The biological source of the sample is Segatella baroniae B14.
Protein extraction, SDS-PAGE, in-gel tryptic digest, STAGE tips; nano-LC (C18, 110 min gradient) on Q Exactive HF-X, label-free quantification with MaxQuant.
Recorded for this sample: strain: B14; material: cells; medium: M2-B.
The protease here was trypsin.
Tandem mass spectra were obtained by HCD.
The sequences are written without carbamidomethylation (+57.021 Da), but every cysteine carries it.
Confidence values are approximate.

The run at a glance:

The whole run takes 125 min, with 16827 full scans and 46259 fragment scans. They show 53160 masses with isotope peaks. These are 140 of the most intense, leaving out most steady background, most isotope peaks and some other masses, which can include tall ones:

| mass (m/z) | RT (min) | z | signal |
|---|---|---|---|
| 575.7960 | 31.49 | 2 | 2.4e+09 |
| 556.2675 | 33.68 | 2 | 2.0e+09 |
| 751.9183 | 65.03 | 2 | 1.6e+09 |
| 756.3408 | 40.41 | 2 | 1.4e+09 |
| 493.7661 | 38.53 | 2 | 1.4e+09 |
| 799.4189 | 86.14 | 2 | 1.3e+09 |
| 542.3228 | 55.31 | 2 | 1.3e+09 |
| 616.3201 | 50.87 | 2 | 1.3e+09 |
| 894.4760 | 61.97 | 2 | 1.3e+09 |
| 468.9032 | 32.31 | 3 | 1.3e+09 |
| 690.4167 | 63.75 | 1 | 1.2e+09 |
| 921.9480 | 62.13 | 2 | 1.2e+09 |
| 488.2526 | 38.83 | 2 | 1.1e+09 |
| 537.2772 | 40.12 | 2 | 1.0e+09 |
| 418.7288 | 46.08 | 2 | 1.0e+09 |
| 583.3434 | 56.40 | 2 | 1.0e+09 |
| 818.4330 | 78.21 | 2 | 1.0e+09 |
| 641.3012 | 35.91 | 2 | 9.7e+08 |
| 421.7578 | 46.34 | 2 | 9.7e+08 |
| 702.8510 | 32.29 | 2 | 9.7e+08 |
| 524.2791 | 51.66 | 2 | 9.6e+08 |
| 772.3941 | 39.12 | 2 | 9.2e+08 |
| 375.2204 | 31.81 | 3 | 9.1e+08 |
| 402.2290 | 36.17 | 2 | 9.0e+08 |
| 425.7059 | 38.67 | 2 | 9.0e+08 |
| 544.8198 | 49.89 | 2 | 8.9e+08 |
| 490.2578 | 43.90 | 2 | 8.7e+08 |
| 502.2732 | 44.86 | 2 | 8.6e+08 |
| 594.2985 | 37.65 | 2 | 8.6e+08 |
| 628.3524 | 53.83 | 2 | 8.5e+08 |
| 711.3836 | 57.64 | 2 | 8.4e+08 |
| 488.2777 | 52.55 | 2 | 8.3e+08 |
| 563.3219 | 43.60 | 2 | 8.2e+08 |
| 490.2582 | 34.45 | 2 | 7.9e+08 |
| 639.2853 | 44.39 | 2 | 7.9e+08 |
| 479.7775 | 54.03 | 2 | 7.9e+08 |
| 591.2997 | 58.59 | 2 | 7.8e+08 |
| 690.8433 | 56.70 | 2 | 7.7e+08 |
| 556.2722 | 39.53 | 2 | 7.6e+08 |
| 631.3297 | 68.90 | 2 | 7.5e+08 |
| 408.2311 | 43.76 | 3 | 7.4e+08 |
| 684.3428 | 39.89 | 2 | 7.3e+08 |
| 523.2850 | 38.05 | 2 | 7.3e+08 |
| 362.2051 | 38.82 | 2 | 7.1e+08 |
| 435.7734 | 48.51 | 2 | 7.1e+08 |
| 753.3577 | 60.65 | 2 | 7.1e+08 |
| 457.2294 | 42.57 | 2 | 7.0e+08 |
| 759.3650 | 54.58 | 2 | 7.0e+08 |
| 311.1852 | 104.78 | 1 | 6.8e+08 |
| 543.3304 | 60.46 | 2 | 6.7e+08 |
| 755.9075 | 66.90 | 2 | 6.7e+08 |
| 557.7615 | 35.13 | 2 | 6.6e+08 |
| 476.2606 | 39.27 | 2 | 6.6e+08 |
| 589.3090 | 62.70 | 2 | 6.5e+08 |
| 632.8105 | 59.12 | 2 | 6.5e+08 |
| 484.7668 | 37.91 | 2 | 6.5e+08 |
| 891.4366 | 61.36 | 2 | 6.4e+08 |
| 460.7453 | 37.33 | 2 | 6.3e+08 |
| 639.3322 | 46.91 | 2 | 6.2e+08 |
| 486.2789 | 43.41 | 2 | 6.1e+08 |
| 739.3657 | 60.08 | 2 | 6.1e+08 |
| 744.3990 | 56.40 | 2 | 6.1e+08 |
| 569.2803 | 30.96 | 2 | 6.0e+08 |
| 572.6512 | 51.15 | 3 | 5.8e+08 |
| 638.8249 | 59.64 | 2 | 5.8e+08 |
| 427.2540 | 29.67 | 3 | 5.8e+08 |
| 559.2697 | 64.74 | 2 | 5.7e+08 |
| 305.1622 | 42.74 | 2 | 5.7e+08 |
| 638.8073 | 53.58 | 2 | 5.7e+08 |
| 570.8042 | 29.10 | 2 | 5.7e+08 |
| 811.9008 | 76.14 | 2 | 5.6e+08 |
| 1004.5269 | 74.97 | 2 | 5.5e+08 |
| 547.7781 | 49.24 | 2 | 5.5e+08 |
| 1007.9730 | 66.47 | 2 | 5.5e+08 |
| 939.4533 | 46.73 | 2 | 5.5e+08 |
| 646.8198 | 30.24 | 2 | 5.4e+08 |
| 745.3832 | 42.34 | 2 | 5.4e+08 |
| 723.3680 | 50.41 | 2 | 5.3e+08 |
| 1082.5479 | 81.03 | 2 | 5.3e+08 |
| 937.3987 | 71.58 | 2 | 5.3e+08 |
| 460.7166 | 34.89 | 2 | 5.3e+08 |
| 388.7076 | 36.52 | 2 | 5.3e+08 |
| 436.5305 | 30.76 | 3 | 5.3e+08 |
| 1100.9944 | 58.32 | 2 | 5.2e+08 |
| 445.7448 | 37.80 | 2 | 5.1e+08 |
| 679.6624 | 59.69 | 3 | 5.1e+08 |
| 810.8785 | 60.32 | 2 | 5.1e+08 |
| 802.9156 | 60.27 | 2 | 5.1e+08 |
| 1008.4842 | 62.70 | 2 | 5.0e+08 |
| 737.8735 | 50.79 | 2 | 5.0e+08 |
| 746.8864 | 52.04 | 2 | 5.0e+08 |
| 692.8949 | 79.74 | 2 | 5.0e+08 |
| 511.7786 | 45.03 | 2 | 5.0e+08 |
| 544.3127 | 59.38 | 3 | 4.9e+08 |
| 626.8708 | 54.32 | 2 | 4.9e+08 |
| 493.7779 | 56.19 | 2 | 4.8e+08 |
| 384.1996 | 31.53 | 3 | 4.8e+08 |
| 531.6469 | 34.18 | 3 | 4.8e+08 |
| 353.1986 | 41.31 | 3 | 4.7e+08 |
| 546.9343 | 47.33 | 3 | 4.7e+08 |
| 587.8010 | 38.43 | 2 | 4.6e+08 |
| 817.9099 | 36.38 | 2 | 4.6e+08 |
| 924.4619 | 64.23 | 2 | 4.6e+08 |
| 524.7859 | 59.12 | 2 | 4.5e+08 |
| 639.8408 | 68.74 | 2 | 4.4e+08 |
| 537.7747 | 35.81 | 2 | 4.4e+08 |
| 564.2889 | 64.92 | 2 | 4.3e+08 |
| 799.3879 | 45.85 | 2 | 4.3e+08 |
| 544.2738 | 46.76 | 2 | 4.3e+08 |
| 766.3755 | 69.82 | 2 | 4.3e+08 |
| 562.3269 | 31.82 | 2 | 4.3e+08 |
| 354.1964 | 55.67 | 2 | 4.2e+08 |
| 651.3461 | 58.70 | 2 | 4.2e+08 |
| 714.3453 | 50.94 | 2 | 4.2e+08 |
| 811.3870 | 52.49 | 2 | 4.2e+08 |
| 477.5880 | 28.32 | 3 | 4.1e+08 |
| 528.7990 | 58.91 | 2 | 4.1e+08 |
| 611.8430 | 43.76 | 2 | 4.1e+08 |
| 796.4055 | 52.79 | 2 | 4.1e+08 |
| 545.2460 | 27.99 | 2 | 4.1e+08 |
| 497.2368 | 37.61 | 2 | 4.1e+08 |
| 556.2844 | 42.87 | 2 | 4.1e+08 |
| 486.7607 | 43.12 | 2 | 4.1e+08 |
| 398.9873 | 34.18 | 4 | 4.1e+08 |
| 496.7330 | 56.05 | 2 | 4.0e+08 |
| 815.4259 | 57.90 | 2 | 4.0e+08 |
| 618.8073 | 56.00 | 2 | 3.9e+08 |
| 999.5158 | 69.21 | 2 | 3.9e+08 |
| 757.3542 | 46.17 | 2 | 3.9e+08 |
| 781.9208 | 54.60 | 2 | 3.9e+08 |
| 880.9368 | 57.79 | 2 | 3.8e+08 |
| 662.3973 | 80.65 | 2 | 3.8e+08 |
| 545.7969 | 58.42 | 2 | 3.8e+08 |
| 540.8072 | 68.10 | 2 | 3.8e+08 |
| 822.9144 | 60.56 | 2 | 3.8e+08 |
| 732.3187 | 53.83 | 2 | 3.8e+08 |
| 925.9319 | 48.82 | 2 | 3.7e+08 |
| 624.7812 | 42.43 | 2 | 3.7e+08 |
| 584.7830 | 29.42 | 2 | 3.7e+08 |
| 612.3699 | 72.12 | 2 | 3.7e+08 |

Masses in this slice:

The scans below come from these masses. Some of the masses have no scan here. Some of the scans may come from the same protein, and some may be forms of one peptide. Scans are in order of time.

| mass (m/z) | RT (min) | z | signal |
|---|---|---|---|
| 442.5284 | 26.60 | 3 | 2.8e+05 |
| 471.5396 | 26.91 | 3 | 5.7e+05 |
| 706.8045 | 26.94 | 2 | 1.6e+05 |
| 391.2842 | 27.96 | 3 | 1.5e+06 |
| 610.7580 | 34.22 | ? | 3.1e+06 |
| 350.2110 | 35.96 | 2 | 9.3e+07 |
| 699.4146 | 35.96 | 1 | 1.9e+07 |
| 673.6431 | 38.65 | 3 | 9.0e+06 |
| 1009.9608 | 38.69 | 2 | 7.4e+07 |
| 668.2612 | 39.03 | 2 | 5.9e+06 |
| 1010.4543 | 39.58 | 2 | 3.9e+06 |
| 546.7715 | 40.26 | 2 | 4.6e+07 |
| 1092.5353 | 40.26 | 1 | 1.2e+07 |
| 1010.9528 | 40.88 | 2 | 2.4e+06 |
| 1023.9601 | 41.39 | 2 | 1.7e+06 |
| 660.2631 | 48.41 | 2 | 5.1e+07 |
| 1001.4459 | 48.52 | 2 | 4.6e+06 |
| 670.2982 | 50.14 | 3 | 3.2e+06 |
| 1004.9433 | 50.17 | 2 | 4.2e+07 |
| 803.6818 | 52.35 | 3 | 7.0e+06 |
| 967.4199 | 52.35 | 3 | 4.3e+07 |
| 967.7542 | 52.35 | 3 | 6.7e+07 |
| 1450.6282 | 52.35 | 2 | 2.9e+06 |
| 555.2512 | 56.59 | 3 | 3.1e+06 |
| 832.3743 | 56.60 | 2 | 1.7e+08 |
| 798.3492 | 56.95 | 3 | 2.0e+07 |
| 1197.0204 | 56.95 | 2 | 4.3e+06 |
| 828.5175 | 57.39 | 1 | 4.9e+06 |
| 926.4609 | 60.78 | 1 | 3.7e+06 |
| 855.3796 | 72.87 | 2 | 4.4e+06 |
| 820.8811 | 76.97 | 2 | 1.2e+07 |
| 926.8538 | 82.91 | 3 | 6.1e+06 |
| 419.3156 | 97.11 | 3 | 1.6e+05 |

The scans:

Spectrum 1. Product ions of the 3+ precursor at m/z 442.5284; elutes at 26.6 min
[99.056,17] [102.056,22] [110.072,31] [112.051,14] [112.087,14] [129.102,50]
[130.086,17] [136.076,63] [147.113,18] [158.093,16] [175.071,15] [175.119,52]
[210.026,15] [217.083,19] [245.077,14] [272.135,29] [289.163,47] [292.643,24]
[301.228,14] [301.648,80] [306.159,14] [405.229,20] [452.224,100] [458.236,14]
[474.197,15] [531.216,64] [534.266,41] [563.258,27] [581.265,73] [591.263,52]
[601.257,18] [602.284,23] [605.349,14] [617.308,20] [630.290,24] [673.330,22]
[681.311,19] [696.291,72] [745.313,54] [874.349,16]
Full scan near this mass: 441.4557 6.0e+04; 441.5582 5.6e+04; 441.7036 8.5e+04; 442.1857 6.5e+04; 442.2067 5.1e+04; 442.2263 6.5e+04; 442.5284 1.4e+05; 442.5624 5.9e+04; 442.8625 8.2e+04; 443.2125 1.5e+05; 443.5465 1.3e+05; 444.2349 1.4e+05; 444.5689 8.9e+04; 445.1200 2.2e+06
Marked peaks: y1 (175.119), y2 (289.163), y3 (452.224), y4 (581.265), y5 (696.291), y9++ (591.263), b5 (531.216), b6 (630.290), b7 (745.313), b8 (874.349), y1-NH3 (158.093), y2-NH3 (272.135), y4-H2O (563.258), a6 (602.284), int(DE-CO) (217.083), int(DE) (245.077), int(SDRD) (474.197), Imm-E (102.056), Imm-R-NH3 (112.087), Imm-Y (136.076)
Suggested sequence: GSDRDVDEYNR - 0.99
Protein: Uncharacterized protein (PBR_0147, D8DXW2, Segatella baroniae)

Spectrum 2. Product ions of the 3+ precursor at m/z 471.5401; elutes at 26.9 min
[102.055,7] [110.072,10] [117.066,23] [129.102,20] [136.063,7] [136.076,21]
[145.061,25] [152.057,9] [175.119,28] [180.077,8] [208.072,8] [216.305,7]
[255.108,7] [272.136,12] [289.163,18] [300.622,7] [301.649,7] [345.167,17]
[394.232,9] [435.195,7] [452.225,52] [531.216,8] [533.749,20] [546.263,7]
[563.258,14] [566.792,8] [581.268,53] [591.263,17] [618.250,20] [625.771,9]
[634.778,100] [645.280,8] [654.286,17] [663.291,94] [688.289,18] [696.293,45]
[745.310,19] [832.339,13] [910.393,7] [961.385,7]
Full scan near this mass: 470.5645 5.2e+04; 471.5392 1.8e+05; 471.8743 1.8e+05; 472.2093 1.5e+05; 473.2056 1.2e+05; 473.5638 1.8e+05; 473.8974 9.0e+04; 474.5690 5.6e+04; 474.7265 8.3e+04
Compared with scan 1, the neutral mass is about 87.04 Da heavier. The peaks in common include that scan's y1, y2, y3, y4, y5 and y9++. Moved by the same mass: that scan's b5 to 618.250 (b6 here), b7 to 832.339 (b8 here), b8 to 961.385 (b9 here).
Marked peaks: y1 (175.119), y2 (289.163), y3 (452.225), y4 (581.268), y5 (696.293), y7 (910.393), y8++ (533.749), y9++ (591.263), y10++ (634.778), y11++ (663.291), b2 (145.061), b6 (618.250), b8 (832.339), b9 (961.385), y2-NH3 (272.136), y3-NH3 (435.195), y4-H2O (563.258), y10-H2O++ (625.771), y11-H2O++ (654.286), b6-H2O++ (300.622), a2 (117.066), Imm-E (102.055), Imm-Y (136.076)
Suggested sequence: SGSDRDVDEYNR - 0.99
Protein: Uncharacterized protein (PBR_0147, D8DXW2, Segatella baroniae)

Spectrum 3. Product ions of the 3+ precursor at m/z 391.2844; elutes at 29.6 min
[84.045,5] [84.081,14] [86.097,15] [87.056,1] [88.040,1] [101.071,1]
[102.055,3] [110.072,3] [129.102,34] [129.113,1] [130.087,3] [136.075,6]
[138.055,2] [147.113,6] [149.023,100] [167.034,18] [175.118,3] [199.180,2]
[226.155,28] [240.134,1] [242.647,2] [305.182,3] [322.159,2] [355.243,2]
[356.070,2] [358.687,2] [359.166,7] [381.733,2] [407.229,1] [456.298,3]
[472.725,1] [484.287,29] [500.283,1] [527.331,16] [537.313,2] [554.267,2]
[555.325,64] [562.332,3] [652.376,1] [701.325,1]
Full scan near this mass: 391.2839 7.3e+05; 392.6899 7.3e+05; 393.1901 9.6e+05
Marked peaks: -
Suggested sequence: unassigned

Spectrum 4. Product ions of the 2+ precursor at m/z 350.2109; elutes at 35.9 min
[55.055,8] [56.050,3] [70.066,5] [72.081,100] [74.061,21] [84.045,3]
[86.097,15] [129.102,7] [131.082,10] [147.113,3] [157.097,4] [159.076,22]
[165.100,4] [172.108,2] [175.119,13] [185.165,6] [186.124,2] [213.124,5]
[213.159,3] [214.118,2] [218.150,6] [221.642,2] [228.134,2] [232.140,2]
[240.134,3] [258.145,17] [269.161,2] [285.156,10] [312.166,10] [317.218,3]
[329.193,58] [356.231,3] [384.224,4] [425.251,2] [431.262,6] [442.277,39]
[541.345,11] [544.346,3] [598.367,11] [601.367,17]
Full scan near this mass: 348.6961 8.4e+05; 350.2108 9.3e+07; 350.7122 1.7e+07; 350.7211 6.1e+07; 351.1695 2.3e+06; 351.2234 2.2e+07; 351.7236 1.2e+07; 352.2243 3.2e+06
Marked peaks: y1 (175.119), y2 (232.140), y3 (329.193), y4 (442.277), y4++ (221.642), y5 (541.345), y6 (598.367), b2 (159.076), b3 (258.145), y3-NH3 (312.166), y4-NH3 (425.251), b3-H2O (240.134), a1 (74.061), a2 (131.082), int(VL-CO) (185.165), int(VL) (213.159), Imm-P (70.066), Imm-V (72.081), Imm-L/I (86.097)
Suggested sequence: TGVLPGR - 0.99
Protein: Uncharacterized protein (PBR_0147, D8DXW2, Segatella baroniae)
Another precursor seems to contribute: VGINVAK/2 at m/z 350.72, with y1 (147.113), b2 (157.097), y2 (218.150), y3 (317.218), b4 (384.224), y4 (431.262), y5 (544.346), y6 (601.367)

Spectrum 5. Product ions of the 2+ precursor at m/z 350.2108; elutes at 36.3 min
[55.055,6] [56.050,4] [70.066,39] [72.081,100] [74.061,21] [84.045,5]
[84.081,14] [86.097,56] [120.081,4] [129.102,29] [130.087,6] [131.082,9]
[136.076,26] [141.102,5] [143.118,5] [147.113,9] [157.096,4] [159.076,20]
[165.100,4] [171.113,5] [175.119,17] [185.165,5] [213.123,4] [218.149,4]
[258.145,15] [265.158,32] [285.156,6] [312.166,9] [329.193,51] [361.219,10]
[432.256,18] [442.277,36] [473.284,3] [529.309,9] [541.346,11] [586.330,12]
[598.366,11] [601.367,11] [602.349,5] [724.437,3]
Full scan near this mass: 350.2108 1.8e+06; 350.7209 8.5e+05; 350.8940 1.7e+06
The same precursor as scan 4 and at about the same time. Shared peaks include that scan's b2, b3, y1, y3, y4, y5 and y6.
Marked peaks: y1 (175.119), y3 (329.193), y4 (442.277), y5 (541.346), y6 (598.366), b2 (159.076), b3 (258.145), y3-NH3 (312.166), a1 (74.061), a2 (131.082), int(GV-CO) (129.102), int(GV) (157.096), Imm-P (70.066), Imm-V (72.081), Imm-L/I (86.097)
Suggested sequence: TGVLPGR - 0.99
Protein: Uncharacterized protein (PBR_0147, D8DXW2, Segatella baroniae)

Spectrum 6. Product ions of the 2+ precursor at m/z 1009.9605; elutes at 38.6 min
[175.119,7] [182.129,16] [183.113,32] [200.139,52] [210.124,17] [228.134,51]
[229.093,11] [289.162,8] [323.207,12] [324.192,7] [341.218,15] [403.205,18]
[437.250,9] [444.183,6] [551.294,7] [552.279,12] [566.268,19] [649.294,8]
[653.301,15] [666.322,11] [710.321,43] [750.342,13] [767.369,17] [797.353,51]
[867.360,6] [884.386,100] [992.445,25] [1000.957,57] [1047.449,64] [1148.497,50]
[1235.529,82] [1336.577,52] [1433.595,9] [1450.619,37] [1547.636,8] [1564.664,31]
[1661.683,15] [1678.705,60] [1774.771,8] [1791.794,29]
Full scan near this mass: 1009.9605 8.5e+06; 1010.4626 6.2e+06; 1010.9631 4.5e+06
Marked peaks: y1 (175.119), y2 (289.162), y3 (403.205), y4 (566.268), y5 (653.301), y6 (710.321), y7 (797.353), y8 (884.386), y9 (1047.449), y10 (1148.497), y11 (1235.529), y12 (1336.577), y13 (1450.619), y14 (1564.664), y15 (1678.705), y16 (1791.794), b2 (228.134), b3 (341.218), y8-NH3 (867.360), y13-NH3 (1433.595), y14-NH3 (1547.636), y15-NH3 (1661.683), y16-NH3 (1774.771), b2-H2O (210.124), b3-H2O (323.207), b3-NH3 (324.192), b4-H2O (437.250), b5-H2O (551.294), b5-NH3 (552.279), b6-NH3 (666.322), b7-NH3 (767.369), a2 (200.139), p-H2O++ (1000.957), int(NN) (229.093), int(NNNT) (444.183)
Suggested sequence: QVINNNTSTYSSGSYNNR - 0.99
Protein: Uncharacterized protein (PBR_0147, D8DXW2, Segatella baroniae)

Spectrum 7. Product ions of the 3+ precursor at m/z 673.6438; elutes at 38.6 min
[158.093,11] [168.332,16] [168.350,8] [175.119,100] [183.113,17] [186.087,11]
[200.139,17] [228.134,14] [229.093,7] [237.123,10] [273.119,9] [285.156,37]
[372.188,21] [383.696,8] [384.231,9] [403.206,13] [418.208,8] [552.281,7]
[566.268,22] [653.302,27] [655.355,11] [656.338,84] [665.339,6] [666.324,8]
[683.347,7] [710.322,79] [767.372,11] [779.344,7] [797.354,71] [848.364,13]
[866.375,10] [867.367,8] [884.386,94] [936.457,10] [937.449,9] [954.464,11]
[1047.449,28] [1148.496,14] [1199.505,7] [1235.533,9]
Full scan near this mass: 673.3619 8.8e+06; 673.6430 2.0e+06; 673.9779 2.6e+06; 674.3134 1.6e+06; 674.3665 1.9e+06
Same neutral mass as scan 6, at another charge and at about the same time. The peaks in common include scan 6's y4, y5, y6, y7, y8, y9, y10 and y11.
Marked peaks: y1 (175.119), y3 (403.206), y4 (566.268), y5 (653.302), y6 (710.322), y7 (797.354), y8 (884.386), y9 (1047.449), y10 (1148.496), y11 (1235.533), b2 (228.134), b6 (683.347), y1-NH3 (158.093), y7-H2O (779.344), y8-H2O (866.375), y8-NH3 (867.367), b5-NH3 (552.281), b6-H2O (665.339), b6-NH3 (666.324), b7-NH3 (767.372), b9-H2O (954.464), a2 (200.139), a6 (655.355), int(NN) (229.093)
Suggested sequence: QVINNNTSTYSSGSYNNR - 0.99
Protein: Uncharacterized protein (PBR_0147, D8DXW2, Segatella baroniae)

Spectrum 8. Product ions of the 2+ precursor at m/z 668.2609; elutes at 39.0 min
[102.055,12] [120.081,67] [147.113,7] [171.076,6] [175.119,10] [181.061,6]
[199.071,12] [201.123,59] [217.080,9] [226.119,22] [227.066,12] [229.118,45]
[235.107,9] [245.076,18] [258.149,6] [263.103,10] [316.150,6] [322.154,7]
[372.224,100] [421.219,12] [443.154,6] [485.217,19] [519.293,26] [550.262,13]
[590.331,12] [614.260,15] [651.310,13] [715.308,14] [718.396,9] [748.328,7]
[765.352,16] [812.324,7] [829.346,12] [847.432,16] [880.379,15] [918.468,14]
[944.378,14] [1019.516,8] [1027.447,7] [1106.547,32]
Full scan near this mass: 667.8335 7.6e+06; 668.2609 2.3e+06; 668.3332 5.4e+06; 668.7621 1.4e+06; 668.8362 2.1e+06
Marked peaks: y1 (175.119), y2 (322.154), y3 (485.217), y4 (614.260), y5 (715.308), y6 (829.346), y7 (944.378), b2 (245.076), y3-CH4SO (421.219), y4-CH4SO (550.262), y5-CH4SO (651.310), y6-CH4SO (765.352), y6-NH3 (812.324), y7-CH4SO (880.379), y8-CH4SO (1027.447), b2-H2O (227.066), a1 (102.055), a2 (217.080), Imm-F (120.081)
Suggested sequence: EDFDNTEYM[+15.9949]R - 0.99
Protein: Uncharacterized protein (PBR_0147, D8DXW2, Segatella baroniae)
Another precursor seems to contribute: VESTAEQAFPQK/2 at m/z 667.83, with y1 (147.113), b2 (229.118), b3 (316.150), y3 (372.224), y4 (519.293), y5 (590.331), y7 (847.432), y8 (918.468), y9 (1019.516), y10 (1106.547)

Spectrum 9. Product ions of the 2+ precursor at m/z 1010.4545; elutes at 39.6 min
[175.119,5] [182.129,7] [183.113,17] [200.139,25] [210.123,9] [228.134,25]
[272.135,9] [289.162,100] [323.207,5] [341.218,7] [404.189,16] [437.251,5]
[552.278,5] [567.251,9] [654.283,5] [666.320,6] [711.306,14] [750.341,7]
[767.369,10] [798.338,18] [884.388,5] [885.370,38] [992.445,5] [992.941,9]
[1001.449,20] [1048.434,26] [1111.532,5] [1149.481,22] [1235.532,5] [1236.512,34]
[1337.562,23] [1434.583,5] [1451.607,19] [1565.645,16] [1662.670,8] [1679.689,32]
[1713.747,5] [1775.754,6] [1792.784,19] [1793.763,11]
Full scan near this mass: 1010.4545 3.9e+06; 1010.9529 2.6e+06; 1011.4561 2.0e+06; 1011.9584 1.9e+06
Relative to scan 7, this peptide measures about 0.98 Da heavier. Shared peaks include that scan's b2 and y1. Moved by the same mass: scan 7's y3 to 404.189, y4 to 567.251, y5 to 654.283, y6 to 711.306, y7 to 798.338.
Marked peaks: y1 (175.119), y2 (289.162), y3 (404.189), y4 (567.251), y5 (654.283), y6 (711.306), y7 (798.338), y8 (885.370), y9 (1048.434), y10 (1149.481), y11 (1236.512), y12 (1337.562), y13 (1451.607), y14 (1565.645), y15 (1679.689), y16 (1792.784), b2 (228.134), b3 (341.218), y2-NH3 (272.135), y13-NH3 (1434.583), y15-NH3 (1662.670), y16-NH3 (1775.754), b2-H2O (210.123), b3-H2O (323.207), b4-H2O (437.251), b5-NH3 (552.278), b6-NH3 (666.320), b7-NH3 (767.369), b16-H2O (1713.747), a2 (200.139), p-H2O++ (1001.449)
Suggested sequence: QVINNNTSTYSSGSYN[+0.9840]NR - 0.99
Protein: Uncharacterized protein (PBR_0147, D8DXW2, Segatella baroniae)

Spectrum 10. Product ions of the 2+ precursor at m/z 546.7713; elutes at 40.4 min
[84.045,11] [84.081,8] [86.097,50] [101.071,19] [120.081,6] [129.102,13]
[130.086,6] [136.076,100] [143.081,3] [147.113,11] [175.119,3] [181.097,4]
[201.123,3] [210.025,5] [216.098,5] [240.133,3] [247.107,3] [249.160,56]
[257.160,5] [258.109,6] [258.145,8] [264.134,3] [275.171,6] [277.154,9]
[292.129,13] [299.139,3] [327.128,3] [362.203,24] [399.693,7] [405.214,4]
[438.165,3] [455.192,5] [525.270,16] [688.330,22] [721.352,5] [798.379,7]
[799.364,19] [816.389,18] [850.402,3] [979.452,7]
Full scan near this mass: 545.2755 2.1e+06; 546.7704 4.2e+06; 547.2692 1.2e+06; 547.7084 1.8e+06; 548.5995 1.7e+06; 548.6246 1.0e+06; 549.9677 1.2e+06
Marked peaks: y1 (147.113), y2 (275.171), y3 (362.203), y4 (525.270), y5 (688.330), y6 (816.389), y7 (979.452), b2 (277.154), b3 (405.214), y1-H2O (129.102), y1-NH3 (130.086), y2-H2O (257.160), y2-NH3 (258.145), y6-H2O (798.379), y6-NH3 (799.364), y6-H2O++ (399.693), a2 (249.160), int(SQ) (216.098), int(YQ-CO) (264.134), int(YQ) (292.129), int(YQY) (455.192), Imm-Q-NH3 (84.045), Imm-K-NH3 (84.081), Imm-L/I (86.097), Imm-Q (101.071), Imm-Y (136.076)
Suggested sequence: LYQYYSQK - 0.99
Protein: Uncharacterized protein (PBR_0147, D8DXW2, Segatella baroniae)

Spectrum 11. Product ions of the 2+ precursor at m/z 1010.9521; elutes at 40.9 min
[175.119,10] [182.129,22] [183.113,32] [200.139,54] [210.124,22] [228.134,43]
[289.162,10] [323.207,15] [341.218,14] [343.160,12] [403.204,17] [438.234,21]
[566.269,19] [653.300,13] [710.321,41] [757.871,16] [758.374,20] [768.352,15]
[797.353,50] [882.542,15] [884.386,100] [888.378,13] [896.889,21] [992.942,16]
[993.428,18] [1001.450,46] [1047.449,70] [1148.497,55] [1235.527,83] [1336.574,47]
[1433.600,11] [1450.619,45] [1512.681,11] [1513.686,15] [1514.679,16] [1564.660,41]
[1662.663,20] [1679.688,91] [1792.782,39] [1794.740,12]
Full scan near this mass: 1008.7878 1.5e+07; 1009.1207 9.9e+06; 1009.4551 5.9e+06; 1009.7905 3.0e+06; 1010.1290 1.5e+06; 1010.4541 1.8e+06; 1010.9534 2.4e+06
Marked peaks: y1 (175.119), y2 (289.162), y3 (403.204), y4 (566.269), y5 (653.300), y6 (710.321), y7 (797.353), y8 (884.386), y9 (1047.449), y10 (1148.497), y11 (1235.527), y12 (1336.574), y13 (1450.619), y14 (1564.660), y15 (1679.688), y16 (1792.782), y16++ (896.889), b2 (228.134), b3 (341.218), y13-NH3 (1433.600), y15-NH3 (1662.663), y16-NH3++ (888.378), b2-H2O (210.124), b3-H2O (323.207), b4-H2O (438.234), b7-NH3 (768.352), a2 (200.139), p-H2O++ (1001.450), int(IN[+0.9840]N) (343.160)
Suggested sequence: QVIN[+0.9840]NNTSTYSSGSYNNR picked at isotope +1 - 0.75 or QVINN[+0.9840]NTSTYSSGSYNNR picked at isotope +1 - 0.15
Protein: Uncharacterized protein (PBR_0147, D8DXW2, Segatella baroniae)

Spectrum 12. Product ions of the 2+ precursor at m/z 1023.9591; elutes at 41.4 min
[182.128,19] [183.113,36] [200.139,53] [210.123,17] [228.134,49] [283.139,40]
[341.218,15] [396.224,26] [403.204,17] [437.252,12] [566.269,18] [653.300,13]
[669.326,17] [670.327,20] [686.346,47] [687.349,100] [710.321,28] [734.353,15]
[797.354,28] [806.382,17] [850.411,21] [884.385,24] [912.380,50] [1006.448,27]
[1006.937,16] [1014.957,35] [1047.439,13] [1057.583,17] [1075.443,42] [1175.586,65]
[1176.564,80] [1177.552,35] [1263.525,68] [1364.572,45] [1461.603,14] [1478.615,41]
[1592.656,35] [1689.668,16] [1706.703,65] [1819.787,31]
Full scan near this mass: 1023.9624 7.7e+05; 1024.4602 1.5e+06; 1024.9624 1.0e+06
Against scan 7, the neutral mass is about 27.99 Da heavier. The peaks in common include scan 7's b2, y3, y4, y5, y6 and y7. Shifted by that mass: scan 7's y8 to 912.380, y9 to 1075.443, y11 to 1263.525.
Marked peaks: y3 (403.204), y4 (566.269), y5 (653.300), y6 (710.321), y7 (797.354), y8 (912.380), y9 (1075.443), y11 (1263.525), y12 (1364.572), y13 (1478.615), y14 (1592.656), y15 (1706.703), y16 (1819.787), b2 (228.134), b3 (341.218), y15-NH3 (1689.668), b2-H2O (210.123), b4-H2O (437.252), a2 (200.139), p-H2O++ (1014.957)
Suggested sequence: QVINNNTSTYS[+27.9949]SGSYNNR - 0.80 or none of these - 0.20
Protein: Uncharacterized protein (PBR_0147, D8DXW2, Segatella baroniae), if the peptide is right

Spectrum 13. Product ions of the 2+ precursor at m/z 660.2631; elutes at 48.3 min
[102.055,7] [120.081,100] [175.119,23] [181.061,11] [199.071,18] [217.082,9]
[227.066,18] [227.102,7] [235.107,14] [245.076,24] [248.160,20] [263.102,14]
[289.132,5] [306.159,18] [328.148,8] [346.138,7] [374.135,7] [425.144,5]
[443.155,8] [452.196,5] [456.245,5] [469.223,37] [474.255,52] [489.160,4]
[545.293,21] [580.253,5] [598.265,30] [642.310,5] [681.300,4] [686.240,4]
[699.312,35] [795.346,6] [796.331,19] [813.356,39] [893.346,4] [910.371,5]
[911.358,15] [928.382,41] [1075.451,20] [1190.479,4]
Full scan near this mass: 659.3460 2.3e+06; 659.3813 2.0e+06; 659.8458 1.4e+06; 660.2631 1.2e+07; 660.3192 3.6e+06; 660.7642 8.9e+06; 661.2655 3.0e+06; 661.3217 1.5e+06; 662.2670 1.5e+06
Against scan 8, this peptide measures about 16.00 Da lighter. Shared peaks include that scan's b2 and y1. Moved by the same mass: that scan's y2 to 306.159, y3 to 469.223, y4 to 598.265, y5 to 699.312, y6 to 813.356.
Marked peaks: y1 (175.119), y2 (306.159), y3 (469.223), y4 (598.265), y5 (699.312), y6 (813.356), y7 (928.382), y8 (1075.451), y9 (1190.479), b2 (245.076), y2-NH3 (289.132), y3-NH3 (452.196), y4-H2O (580.253), y5-H2O (681.300), y6-H2O (795.346), y6-NH3 (796.331), y7-H2O (910.371), y7-NH3 (911.358), b2-H2O (227.066), b3-H2O (374.135), b4-H2O (489.160), a1 (102.055), a2 (217.082), int(DF-CO) (235.107), int(DF) (263.102), Imm-F (120.081)
Suggested sequence: EDFDNTEYMR - 0.99
Protein: Uncharacterized protein (PBR_0147, D8DXW2, Segatella baroniae)

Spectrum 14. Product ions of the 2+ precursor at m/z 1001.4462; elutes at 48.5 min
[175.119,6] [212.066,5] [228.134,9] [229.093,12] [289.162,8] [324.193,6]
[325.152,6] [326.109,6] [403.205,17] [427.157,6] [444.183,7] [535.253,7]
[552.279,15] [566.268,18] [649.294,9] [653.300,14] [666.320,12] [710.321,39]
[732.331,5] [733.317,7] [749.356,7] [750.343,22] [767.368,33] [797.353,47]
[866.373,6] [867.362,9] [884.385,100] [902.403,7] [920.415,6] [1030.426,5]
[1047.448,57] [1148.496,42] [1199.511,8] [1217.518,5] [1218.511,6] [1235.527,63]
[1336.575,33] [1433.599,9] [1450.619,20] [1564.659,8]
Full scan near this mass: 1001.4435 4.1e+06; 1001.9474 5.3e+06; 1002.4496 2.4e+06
Relative to scan 6, this peptide measures about 17.03 Da lighter. The peaks in common include that scan's y7, y8, y9, y10, y11, y12, y13 and y14. Moved by the same mass: that scan's b3 to 324.193.
Marked peaks: y1 (175.119), y2 (289.162), y3 (403.205), y4 (566.268), y5 (653.300), y6 (710.321), y7 (797.353), y8 (884.385), y9 (1047.448), y10 (1148.496), y11 (1235.527), y12 (1336.575), y13 (1450.619), y14 (1564.659), b3 (324.193), b5 (552.279), b6 (666.320), b7 (767.368), y8-H2O (866.373), y8-NH3 (867.362), y9-NH3 (1030.426), y11-H2O (1217.518), y11-NH3 (1218.511), y13-NH3 (1433.599), b5-NH3 (535.253), b6-NH3 (649.294), b7-H2O (749.356), b7-NH3 (750.343), int(IN) (228.134), int(NN) (229.093), int(NNNT) (444.183)
Suggested sequence: [-17.0265]-QVINNNTSTYSSGSYNNR - 0.99
Protein: Uncharacterized protein (PBR_0147, D8DXW2, Segatella baroniae)

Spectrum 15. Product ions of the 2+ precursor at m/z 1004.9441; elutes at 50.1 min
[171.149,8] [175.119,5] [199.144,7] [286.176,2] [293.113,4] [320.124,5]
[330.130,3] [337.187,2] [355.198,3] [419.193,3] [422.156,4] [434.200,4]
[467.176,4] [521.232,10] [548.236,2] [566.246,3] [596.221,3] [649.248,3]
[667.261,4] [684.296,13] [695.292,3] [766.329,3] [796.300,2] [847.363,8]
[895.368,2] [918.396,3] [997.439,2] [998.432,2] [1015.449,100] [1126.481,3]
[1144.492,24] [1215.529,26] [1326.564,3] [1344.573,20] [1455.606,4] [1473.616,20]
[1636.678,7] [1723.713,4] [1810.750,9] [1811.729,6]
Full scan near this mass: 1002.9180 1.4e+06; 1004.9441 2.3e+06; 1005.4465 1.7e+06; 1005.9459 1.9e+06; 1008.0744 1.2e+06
Marked peaks: y1 (175.119), y4 (434.200), y5 (521.232), y6 (684.296), y7 (847.363), y8 (918.396), y9 (1015.449), y10 (1144.492), y11 (1215.529), y12 (1344.573), y13 (1473.616), y14 (1636.678), y15 (1723.713), y16 (1810.750), b2 (199.144), b3 (286.176), y9-H2O (997.439), y9-NH3 (998.432), y10-H2O (1126.481), y12-H2O (1326.564), y13-H2O (1455.606), b4-H2O (355.198), a2 (171.149), int(YE) (293.113), int(EEA) (330.130), int(YEE) (422.156), int(SSYE) (467.176)
Suggested sequence: VVSSYEEAEPAYYSGSDR - 0.99
Protein: Uncharacterized protein (PBR_0147, D8DXW2, Segatella baroniae)

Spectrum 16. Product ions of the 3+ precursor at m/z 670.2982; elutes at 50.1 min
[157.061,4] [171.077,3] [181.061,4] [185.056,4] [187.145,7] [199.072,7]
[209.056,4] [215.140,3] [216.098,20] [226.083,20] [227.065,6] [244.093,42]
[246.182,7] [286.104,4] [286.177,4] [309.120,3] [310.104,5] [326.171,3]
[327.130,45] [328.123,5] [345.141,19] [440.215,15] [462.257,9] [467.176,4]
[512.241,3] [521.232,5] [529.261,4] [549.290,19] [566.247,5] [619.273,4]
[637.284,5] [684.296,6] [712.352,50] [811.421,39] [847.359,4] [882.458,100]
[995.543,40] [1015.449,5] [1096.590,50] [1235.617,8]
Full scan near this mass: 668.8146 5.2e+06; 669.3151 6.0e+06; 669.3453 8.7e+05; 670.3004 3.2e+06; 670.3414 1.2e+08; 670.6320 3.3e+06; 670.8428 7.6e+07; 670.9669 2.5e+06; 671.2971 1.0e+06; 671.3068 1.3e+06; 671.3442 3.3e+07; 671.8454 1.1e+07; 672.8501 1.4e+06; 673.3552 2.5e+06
The same neutral mass as scan 15, in a different charge state and at about the same time. Shared peaks include scan 15's b3, y5, y6, y7 and y9.
Marked peaks: y5 (521.232), y6 (684.296), y7 (847.359), y9 (1015.449), b3 (286.177)
Suggested sequence: VVSSYEEAEPAYYSGSDR - 0.90
Protein: Uncharacterized protein (PBR_0147, D8DXW2, Segatella baroniae)
Another precursor seems to contribute: NETIAVYSSEVK/2 at m/z 670.34, with b2 (244.093), y2 (246.182), b3 (345.141), y4 (462.257), b5 (529.261), y5 (549.290), y6 (712.352), y7 (811.421), y8 (882.458), y9 (995.543), y10 (1096.590)

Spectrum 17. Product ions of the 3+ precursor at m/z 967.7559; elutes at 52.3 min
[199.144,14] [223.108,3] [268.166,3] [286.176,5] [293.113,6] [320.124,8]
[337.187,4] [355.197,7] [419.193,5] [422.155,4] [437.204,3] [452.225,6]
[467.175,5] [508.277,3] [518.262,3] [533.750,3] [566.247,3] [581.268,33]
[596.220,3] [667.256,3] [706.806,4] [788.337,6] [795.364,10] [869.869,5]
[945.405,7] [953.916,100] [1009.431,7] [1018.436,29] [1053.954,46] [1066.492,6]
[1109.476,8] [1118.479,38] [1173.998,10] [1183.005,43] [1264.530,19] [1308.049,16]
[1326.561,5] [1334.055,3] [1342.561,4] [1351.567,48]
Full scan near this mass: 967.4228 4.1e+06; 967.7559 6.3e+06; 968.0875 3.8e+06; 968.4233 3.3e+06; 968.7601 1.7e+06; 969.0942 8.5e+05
Marked peaks: y3 (452.225), y4 (581.268), y6 (795.364), y8 (1066.492), y8++ (533.750), y12++ (706.806), y13++ (788.337), y14++ (869.869), y16++ (953.916), y17++ (1018.436), y18++ (1053.954), y19++ (1118.479), y20++ (1183.005), y21++ (1264.530), y22++ (1308.049), y23++ (1351.567), b2 (199.144), b3 (286.176), y16-NH3++ (945.405), y17-H2O++ (1009.431), y19-H2O++ (1109.476), y20-H2O++ (1173.998), y23-H2O++ (1342.561), b3-H2O (268.166), b4-H2O (355.197), b5-H2O (518.262), int(YE) (293.113), int(YEE) (422.155), int(VSSY) (437.204), int(SSYE) (467.175)
Suggested sequence: VVSSYEEAEPAYYSGSDRDVDEYNR picked at isotope +1 - 0.99
Protein: Uncharacterized protein (PBR_0147, D8DXW2, Segatella baroniae)

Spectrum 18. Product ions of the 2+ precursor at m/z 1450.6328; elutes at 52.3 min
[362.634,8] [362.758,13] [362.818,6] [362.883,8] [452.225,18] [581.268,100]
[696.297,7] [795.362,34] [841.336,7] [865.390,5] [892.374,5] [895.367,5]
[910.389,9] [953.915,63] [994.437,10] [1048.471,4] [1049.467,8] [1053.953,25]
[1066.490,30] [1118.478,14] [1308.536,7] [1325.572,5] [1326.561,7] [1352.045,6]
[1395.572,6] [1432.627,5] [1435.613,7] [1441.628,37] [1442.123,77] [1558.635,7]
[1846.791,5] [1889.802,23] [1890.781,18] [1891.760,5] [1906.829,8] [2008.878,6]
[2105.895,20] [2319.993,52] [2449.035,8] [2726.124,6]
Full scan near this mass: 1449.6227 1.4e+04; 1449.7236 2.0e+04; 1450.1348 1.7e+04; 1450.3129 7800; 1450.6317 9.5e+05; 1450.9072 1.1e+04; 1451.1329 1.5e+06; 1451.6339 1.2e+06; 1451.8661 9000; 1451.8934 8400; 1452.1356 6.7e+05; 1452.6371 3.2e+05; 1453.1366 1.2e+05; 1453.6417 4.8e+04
Compared with scan 2, this peptide measures about 1487.65 Da heavier. Shared peaks include scan 2's y3, y4, y5 and y7. Moved by the same mass: scan 2's b6 to 2105.895 (b19 here), b8 to 2319.993 (b21 here), b9 to 2449.035 (b22 here).
Marked peaks: y3 (452.225), y4 (581.268), y5 (696.297), y6 (795.362), y7 (910.389), y8 (1066.490), y16 (1906.829), y16++ (953.915), y18++ (1053.953), y19++ (1118.478), b8 (865.390), b9 (994.437), b19 (2105.895), b21 (2319.993), b22 (2449.035), b24 (2726.124), y7-H2O (892.374), y8-H2O (1048.471), y8-NH3 (1049.467), y11-NH3 (1308.536), y12-NH3 (1395.572), y13-NH3 (1558.635), y16-NH3 (1889.802), p-H2O++ (1441.628), p-NH3++ (1442.123)
Suggested sequence: VVSSYEEAEPAYYSGSDRDVDEYNR - 0.99
Protein: Uncharacterized protein (PBR_0147, D8DXW2, Segatella baroniae)

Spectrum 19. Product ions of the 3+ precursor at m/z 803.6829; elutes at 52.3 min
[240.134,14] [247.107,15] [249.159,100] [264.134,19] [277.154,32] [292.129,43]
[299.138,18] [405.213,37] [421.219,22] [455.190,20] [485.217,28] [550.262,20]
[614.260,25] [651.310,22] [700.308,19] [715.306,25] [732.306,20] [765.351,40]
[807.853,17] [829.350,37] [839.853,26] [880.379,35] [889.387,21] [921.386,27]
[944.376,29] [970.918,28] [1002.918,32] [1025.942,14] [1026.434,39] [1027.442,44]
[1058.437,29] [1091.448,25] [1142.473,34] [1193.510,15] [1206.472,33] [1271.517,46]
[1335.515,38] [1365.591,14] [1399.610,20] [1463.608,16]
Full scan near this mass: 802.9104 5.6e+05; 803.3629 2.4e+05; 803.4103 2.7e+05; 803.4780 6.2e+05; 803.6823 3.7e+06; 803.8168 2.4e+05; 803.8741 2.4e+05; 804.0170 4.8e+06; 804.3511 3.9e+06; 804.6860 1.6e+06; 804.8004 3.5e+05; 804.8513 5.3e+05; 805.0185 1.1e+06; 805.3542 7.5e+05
Relative to scan 8, this peptide measures about 1073.52 Da heavier. Shared peaks include that scan's y3, y4, y5, y6 and y7.
Marked peaks: y3 (485.217), y4 (614.260), y5 (715.306), y6 (829.350), y7 (944.376), y8 (1091.448), y9 (1206.472), y10 (1335.515), y11 (1463.608), y11++ (732.306), y13++ (839.853), y14++ (921.386), y15++ (1002.918), b2 (277.154), b3 (405.213), y3-CH4SO (421.219), y5-CH4SO (651.310), y6-CH4SO (765.351), y7-CH4SO (880.379), y8-CH4SO (1027.442), y9-CH4SO (1142.473), y10-CH4SO (1271.517), y11-CH4SO (1399.610), y11-CH4SO++ (700.308), y13-CH4SO++ (807.853), y15-CH4SO++ (970.918), y16-NH3++ (1058.437), b4-H2O (550.262), b14-H2O++ (889.387), a2 (249.159), int(YQ-CO) (264.134), int(YQ) (292.129), int(YQY) (455.190)
Suggested sequence: LYQYYSQKEDFDNTEYM[+15.9949]R - 0.99
Protein: Uncharacterized protein (PBR_0147, D8DXW2, Segatella baroniae)

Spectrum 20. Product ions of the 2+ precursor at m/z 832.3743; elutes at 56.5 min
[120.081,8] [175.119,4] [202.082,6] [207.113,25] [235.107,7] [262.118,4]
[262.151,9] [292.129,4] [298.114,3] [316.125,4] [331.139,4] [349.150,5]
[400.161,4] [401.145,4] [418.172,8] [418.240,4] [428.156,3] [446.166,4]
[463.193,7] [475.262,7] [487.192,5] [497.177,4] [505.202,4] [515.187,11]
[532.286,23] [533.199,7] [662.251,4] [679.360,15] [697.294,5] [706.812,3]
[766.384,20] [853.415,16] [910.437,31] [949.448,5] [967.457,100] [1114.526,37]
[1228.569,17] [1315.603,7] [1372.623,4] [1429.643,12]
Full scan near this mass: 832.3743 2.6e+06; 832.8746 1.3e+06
Marked peaks: y1 (175.119), y2 (262.151), y4 (418.240), y5 (475.262), y6 (532.286), y8 (766.384), y9 (853.415), y10 (910.437), y11 (967.457), y12 (1114.526), y13 (1228.569), y14 (1315.603), y15 (1372.623), y16 (1429.643), b2 (235.107), b3 (292.129), b4 (349.150), b7 (697.294), y11-H2O (949.448), y16-NH3++ (706.812), b4-H2O (331.139), b5-H2O (418.172), b6-NH3 (533.199), a2 (207.113), int(SN) (202.082), int(NF) (262.118), int(GGSN) (316.125), Imm-F (120.081)
Suggested sequence: SFGGSNFGGSSFGGGVSR - 0.99
Protein: Uncharacterized protein (PBR_0147, D8DXW2, Segatella baroniae)

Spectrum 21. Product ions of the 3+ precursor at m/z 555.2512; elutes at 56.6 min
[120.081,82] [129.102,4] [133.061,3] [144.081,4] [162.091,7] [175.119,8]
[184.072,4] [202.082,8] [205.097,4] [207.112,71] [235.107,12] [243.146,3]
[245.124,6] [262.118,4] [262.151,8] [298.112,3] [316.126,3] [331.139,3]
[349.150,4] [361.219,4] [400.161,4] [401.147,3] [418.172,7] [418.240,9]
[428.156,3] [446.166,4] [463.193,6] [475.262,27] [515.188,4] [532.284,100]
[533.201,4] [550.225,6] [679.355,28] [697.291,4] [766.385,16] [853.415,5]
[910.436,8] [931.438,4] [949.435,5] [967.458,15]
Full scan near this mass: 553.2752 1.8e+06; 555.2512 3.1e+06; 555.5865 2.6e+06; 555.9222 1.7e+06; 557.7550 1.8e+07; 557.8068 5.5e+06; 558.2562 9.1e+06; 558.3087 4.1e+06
Same neutral mass as scan 20, in a different charge state and at about the same time. Recurring here: that scan's y2, y4, y5, y6, y8, y9, y10 and y11.
Marked peaks: y1 (175.119), y2 (262.151), y3 (361.219), y4 (418.240), y5 (475.262), y6 (532.284), y7 (679.355), y8 (766.385), y9 (853.415), y10 (910.436), y11 (967.458), b2 (235.107), b4 (349.150), b6 (550.225), b7 (697.291), y2-NH3 (245.124), b4-H2O (331.139), b5-H2O (418.172), b6-NH3 (533.201), a2 (207.112), int(SN-H2O) (184.072), int(SN) (202.082), int(FG) (205.097), int(NF) (262.118), int(GGSN) (316.126), Imm-F (120.081)
Suggested sequence: SFGGSNFGGSSFGGGVSR - 0.99
Protein: Uncharacterized protein (PBR_0147, D8DXW2, Segatella baroniae)

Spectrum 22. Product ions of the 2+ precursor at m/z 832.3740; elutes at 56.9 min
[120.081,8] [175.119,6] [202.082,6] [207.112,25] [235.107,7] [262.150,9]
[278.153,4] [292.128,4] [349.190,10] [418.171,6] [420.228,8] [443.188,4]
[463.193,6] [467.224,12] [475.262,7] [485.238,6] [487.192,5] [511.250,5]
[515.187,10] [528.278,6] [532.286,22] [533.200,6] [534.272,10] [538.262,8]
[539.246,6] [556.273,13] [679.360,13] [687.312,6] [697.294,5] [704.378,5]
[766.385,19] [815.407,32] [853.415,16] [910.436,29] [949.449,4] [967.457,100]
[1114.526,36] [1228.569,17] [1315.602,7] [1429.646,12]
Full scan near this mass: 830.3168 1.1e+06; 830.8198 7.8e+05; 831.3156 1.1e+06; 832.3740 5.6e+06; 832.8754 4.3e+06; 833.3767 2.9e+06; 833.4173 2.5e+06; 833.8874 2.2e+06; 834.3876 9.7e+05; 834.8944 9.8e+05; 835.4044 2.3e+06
The same precursor as scan 20 and at about the same time. Shared peaks include scan 20's y8, y9, y10, y11, y12, y13, y14 and y16.
Marked peaks: y1 (175.119), y2 (262.150), y5 (475.262), y6 (532.286), y8 (766.385), y9 (853.415), y10 (910.436), y11 (967.457), y12 (1114.526), y13 (1228.569), y14 (1315.602), y16 (1429.646), b2 (235.107), b3 (292.128), b7 (697.294), y11-H2O (949.449), b5-H2O (418.171), b6-NH3 (533.200), a2 (207.112), int(SN) (202.082), Imm-F (120.081)
Suggested sequence: SFGGSNFGGSSFGGGVSR - 0.99
Protein: Uncharacterized protein (PBR_0147, D8DXW2, Segatella baroniae)

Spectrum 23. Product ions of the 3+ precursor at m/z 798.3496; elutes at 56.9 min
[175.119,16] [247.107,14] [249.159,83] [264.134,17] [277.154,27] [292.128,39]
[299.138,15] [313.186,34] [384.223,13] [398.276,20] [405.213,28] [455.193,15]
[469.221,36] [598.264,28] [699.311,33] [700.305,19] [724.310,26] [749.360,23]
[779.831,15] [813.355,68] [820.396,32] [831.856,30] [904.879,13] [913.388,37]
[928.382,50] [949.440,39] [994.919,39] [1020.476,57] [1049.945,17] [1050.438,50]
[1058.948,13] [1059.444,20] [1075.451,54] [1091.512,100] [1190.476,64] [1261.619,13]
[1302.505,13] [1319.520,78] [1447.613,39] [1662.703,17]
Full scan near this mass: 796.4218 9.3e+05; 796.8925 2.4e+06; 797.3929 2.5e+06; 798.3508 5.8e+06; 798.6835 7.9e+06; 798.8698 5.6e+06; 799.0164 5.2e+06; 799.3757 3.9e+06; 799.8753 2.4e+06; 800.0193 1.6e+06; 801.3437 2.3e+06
Compared with scan 19, this peptide measures about 16.00 Da lighter. Shared peaks include scan 19's b2 and b3. Shifted by that mass: that scan's y3 to 469.221, y4 to 598.264, y5 to 699.311, y6 to 813.355, y7 to 928.382.
Marked peaks: y1 (175.119), y3 (469.221), y4 (598.264), y5 (699.311), y6 (813.355), y7 (928.382), y8 (1075.451), y9 (1190.476), y10 (1319.520), y11 (1447.613), y11++ (724.310), y13 (1662.703), y13++ (831.856), y14++ (913.388), y15++ (994.919), y16++ (1058.948), b2 (277.154), b3 (405.213), y12-NH3++ (779.831), y14-NH3++ (904.879), y16-H2O++ (1049.945), y16-NH3++ (1050.438), a2 (249.159), int(YQ-CO) (264.134), int(YQ) (292.128), int(YQY) (455.193), y16++ isotope (1059.444)
Suggested sequence: LYQYYSQKEDFDNTEYMR - 0.99
Protein: Uncharacterized protein (PBR_0147, D8DXW2, Segatella baroniae)

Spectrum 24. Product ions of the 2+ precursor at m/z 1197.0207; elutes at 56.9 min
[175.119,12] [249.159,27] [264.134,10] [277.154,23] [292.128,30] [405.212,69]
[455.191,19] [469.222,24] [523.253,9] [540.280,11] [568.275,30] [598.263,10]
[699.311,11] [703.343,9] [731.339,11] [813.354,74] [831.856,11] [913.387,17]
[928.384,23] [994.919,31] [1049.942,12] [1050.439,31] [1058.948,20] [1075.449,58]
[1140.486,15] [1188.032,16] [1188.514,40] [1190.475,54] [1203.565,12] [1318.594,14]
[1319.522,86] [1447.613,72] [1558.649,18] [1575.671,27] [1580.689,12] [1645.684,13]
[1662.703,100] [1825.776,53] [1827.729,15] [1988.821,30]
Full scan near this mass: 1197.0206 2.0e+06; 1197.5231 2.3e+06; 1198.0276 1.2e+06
The same neutral mass as scan 23, in a different charge state and at about the same time. Recurring here: that scan's y9, y10, y11, y13, y13++, y14++, y15++ and y16++.
Marked peaks: y1 (175.119), y3 (469.222), y4 (598.263), y5 (699.311), y6 (813.354), y7 (928.384), y8 (1075.449), y9 (1190.475), y10 (1319.522), y11 (1447.613), y12 (1575.671), y13 (1662.703), y13++ (831.856), y14 (1825.776), y14++ (913.387), y15 (1988.821), y15++ (994.919), y16++ (1058.948), y17++ (1140.486), b2 (277.154), b3 (405.212), b4 (568.275), b5 (731.339), b9 (1203.565), b10 (1318.594), b12 (1580.689), y12-NH3 (1558.649), y13-NH3 (1645.684), y16-H2O++ (1049.942), y16-NH3++ (1050.439), a2 (249.159), a4 (540.280), a5 (703.343), p-NH3++ (1188.514), int(YQ-CO) (264.134), int(YQ) (292.128), int(YQY) (455.191)
Suggested sequence: LYQYYSQKEDFDNTEYMR - 0.99
Protein: Uncharacterized protein (PBR_0147, D8DXW2, Segatella baroniae)

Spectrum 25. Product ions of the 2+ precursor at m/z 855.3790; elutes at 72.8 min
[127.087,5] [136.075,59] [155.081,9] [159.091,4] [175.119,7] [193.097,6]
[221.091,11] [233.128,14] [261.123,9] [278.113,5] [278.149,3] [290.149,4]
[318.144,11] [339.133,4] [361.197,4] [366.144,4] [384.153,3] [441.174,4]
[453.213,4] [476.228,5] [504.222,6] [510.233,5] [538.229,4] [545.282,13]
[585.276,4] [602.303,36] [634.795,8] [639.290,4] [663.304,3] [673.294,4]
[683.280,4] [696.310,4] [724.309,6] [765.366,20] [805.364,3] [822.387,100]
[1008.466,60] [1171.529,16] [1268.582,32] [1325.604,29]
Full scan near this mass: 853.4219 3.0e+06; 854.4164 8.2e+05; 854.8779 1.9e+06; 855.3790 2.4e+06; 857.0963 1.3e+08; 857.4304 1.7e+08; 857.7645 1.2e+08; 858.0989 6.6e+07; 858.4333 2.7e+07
Marked peaks: y1 (175.119), y2 (361.197), y4 (545.282), y5 (602.303), y6 (765.366), y7 (822.387), y8 (1008.466), y9 (1171.529), y10 (1268.582), y10++ (634.795), y11 (1325.604), y11++ (663.304), b2 (221.091), b3 (384.153), b4 (441.174), b5 (538.229), y5-NH3 (585.276), y7-NH3 (805.364), b3-H2O (366.144), b6-H2O (683.280), a2 (193.097), a5 (510.233), int(GP-CO) (127.087), int(GP) (155.081), int(PY-CO) (233.128), int(PY) (261.123), int(GYG) (278.113), int(YGP) (318.144), int(GPYW) (504.222), int(PYWGYG) (724.309), Imm-Y (136.075), Imm-W (159.091)
Suggested sequence: YGYGPYWGYGPSWR picked at isotope +1 - 0.99
Protein: Uncharacterized protein (PBR_0147, D8DXW2, Segatella baroniae)

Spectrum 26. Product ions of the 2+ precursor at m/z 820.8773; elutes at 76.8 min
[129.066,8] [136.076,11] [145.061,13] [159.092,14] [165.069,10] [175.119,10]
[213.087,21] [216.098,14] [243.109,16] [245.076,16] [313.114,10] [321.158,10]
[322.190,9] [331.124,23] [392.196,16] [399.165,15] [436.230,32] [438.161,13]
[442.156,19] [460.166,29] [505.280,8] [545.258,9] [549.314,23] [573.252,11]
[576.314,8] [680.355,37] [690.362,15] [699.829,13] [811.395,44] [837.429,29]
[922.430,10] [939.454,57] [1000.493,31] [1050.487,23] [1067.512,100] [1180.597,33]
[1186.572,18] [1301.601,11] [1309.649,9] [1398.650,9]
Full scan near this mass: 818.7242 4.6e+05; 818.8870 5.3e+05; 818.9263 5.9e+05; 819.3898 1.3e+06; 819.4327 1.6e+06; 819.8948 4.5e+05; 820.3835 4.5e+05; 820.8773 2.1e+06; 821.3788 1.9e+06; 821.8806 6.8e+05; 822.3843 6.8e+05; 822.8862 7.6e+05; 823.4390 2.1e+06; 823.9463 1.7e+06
Marked peaks: -
Suggested sequence: unknown

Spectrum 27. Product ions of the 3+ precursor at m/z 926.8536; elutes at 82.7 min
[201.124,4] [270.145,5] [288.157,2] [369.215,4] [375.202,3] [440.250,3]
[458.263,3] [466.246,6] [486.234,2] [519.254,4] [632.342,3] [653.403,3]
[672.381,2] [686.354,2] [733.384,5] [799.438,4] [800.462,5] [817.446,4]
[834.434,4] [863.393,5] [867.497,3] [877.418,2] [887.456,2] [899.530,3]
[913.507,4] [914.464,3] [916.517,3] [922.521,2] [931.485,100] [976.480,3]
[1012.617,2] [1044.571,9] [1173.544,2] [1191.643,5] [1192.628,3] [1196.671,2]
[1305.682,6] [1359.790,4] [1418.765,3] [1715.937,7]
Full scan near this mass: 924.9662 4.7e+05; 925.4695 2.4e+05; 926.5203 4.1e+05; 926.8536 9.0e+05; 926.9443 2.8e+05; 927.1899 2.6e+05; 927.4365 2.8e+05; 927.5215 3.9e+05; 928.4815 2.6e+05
Marked peaks: -
Suggested sequence: unidentified

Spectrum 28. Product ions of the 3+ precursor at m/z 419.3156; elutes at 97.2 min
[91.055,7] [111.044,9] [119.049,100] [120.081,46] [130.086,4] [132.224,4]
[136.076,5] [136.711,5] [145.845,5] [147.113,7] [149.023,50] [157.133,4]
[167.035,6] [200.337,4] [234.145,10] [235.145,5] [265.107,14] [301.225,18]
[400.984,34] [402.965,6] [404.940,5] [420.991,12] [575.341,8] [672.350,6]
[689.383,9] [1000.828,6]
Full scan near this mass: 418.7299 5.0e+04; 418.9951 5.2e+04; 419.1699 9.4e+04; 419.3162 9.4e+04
Marked peaks: -
Suggested sequence: not identified

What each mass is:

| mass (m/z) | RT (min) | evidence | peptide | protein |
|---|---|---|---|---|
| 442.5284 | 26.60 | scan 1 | GSDRDVDEYNR | Uncharacterized protein (D8DXW2) |
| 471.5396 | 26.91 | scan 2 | SGSDRDVDEYNR | Uncharacterized protein (D8DXW2) |
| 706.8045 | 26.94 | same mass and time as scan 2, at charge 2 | SGSDRDVDEYNR | Uncharacterized protein (D8DXW2) |
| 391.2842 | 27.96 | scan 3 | no label | - |
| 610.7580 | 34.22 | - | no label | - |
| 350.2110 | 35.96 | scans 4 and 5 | TGVLPGR | Uncharacterized protein (D8DXW2) |
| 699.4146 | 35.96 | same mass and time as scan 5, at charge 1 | TGVLPGR | Uncharacterized protein (D8DXW2) |
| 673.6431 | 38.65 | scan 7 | QVINNNTSTYSSGSYNNR | Uncharacterized protein (D8DXW2) |
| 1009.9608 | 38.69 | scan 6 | QVINNNTSTYSSGSYNNR | Uncharacterized protein (D8DXW2) |
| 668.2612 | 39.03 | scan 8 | EDFDNTEYM[+15.9949]R | Uncharacterized protein (D8DXW2) |
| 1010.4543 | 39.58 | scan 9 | QVINNNTSTYSSGSYN[+0.9840]NR | Uncharacterized protein (D8DXW2) |
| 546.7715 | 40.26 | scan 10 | LYQYYSQK | Uncharacterized protein (D8DXW2) |
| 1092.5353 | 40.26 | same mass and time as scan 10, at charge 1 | LYQYYSQK | Uncharacterized protein (D8DXW2) |
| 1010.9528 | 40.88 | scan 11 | QVIN[+0.9840]NNTSTYSSGSYNNR picked at isotope +1 (uncertain) | Uncharacterized protein (D8DXW2) |
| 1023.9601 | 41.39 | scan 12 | QVINNNTSTYS[+27.9949]SGSYNNR (uncertain) | Uncharacterized protein (D8DXW2), if the peptide is right |
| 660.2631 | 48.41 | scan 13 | EDFDNTEYMR | Uncharacterized protein (D8DXW2) |
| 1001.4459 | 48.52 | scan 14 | [-17.0265]-QVINNNTSTYSSGSYNNR | Uncharacterized protein (D8DXW2) |
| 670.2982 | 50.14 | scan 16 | VVSSYEEAEPAYYSGSDR | Uncharacterized protein (D8DXW2) |
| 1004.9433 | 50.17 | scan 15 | VVSSYEEAEPAYYSGSDR | Uncharacterized protein (D8DXW2) |
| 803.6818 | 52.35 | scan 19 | LYQYYSQKEDFDNTEYM[+15.9949]R | Uncharacterized protein (D8DXW2) |
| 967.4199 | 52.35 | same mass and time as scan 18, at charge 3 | VVSSYEEAEPAYYSGSDRDVDEYNR | Uncharacterized protein (D8DXW2) |
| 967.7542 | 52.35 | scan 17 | VVSSYEEAEPAYYSGSDRDVDEYNR picked at isotope +1 | Uncharacterized protein (D8DXW2) |
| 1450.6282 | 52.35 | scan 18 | VVSSYEEAEPAYYSGSDRDVDEYNR | Uncharacterized protein (D8DXW2) |
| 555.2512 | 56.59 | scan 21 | SFGGSNFGGSSFGGGVSR | Uncharacterized protein (D8DXW2) |
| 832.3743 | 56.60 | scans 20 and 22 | SFGGSNFGGSSFGGGVSR | Uncharacterized protein (D8DXW2) |
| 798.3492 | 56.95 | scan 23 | LYQYYSQKEDFDNTEYMR | Uncharacterized protein (D8DXW2) |
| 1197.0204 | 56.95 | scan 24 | LYQYYSQKEDFDNTEYMR | Uncharacterized protein (D8DXW2) |
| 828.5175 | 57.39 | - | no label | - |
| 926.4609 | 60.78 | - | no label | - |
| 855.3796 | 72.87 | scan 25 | YGYGPYWGYGPSWR picked at isotope +1 | Uncharacterized protein (D8DXW2) |
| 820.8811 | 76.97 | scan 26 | no label | - |
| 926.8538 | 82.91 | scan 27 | no label | - |
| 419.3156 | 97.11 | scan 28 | no label | - |

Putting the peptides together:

- Scans 1, 2, 4, 5, 6, 7, 8, 9, 10, 11, 13, 14, 15, 16, 17, 18, 19, 20, 21, 22, 23, 24 and 25: 11 peptides of Uncharacterized protein (PBR_0147, D8DXW2, Segatella baroniae). These scans cover residues 16-40, 84-101, 116-129, 198-204 and 222-257 of its 283 residues. Scan 12 may belong here too.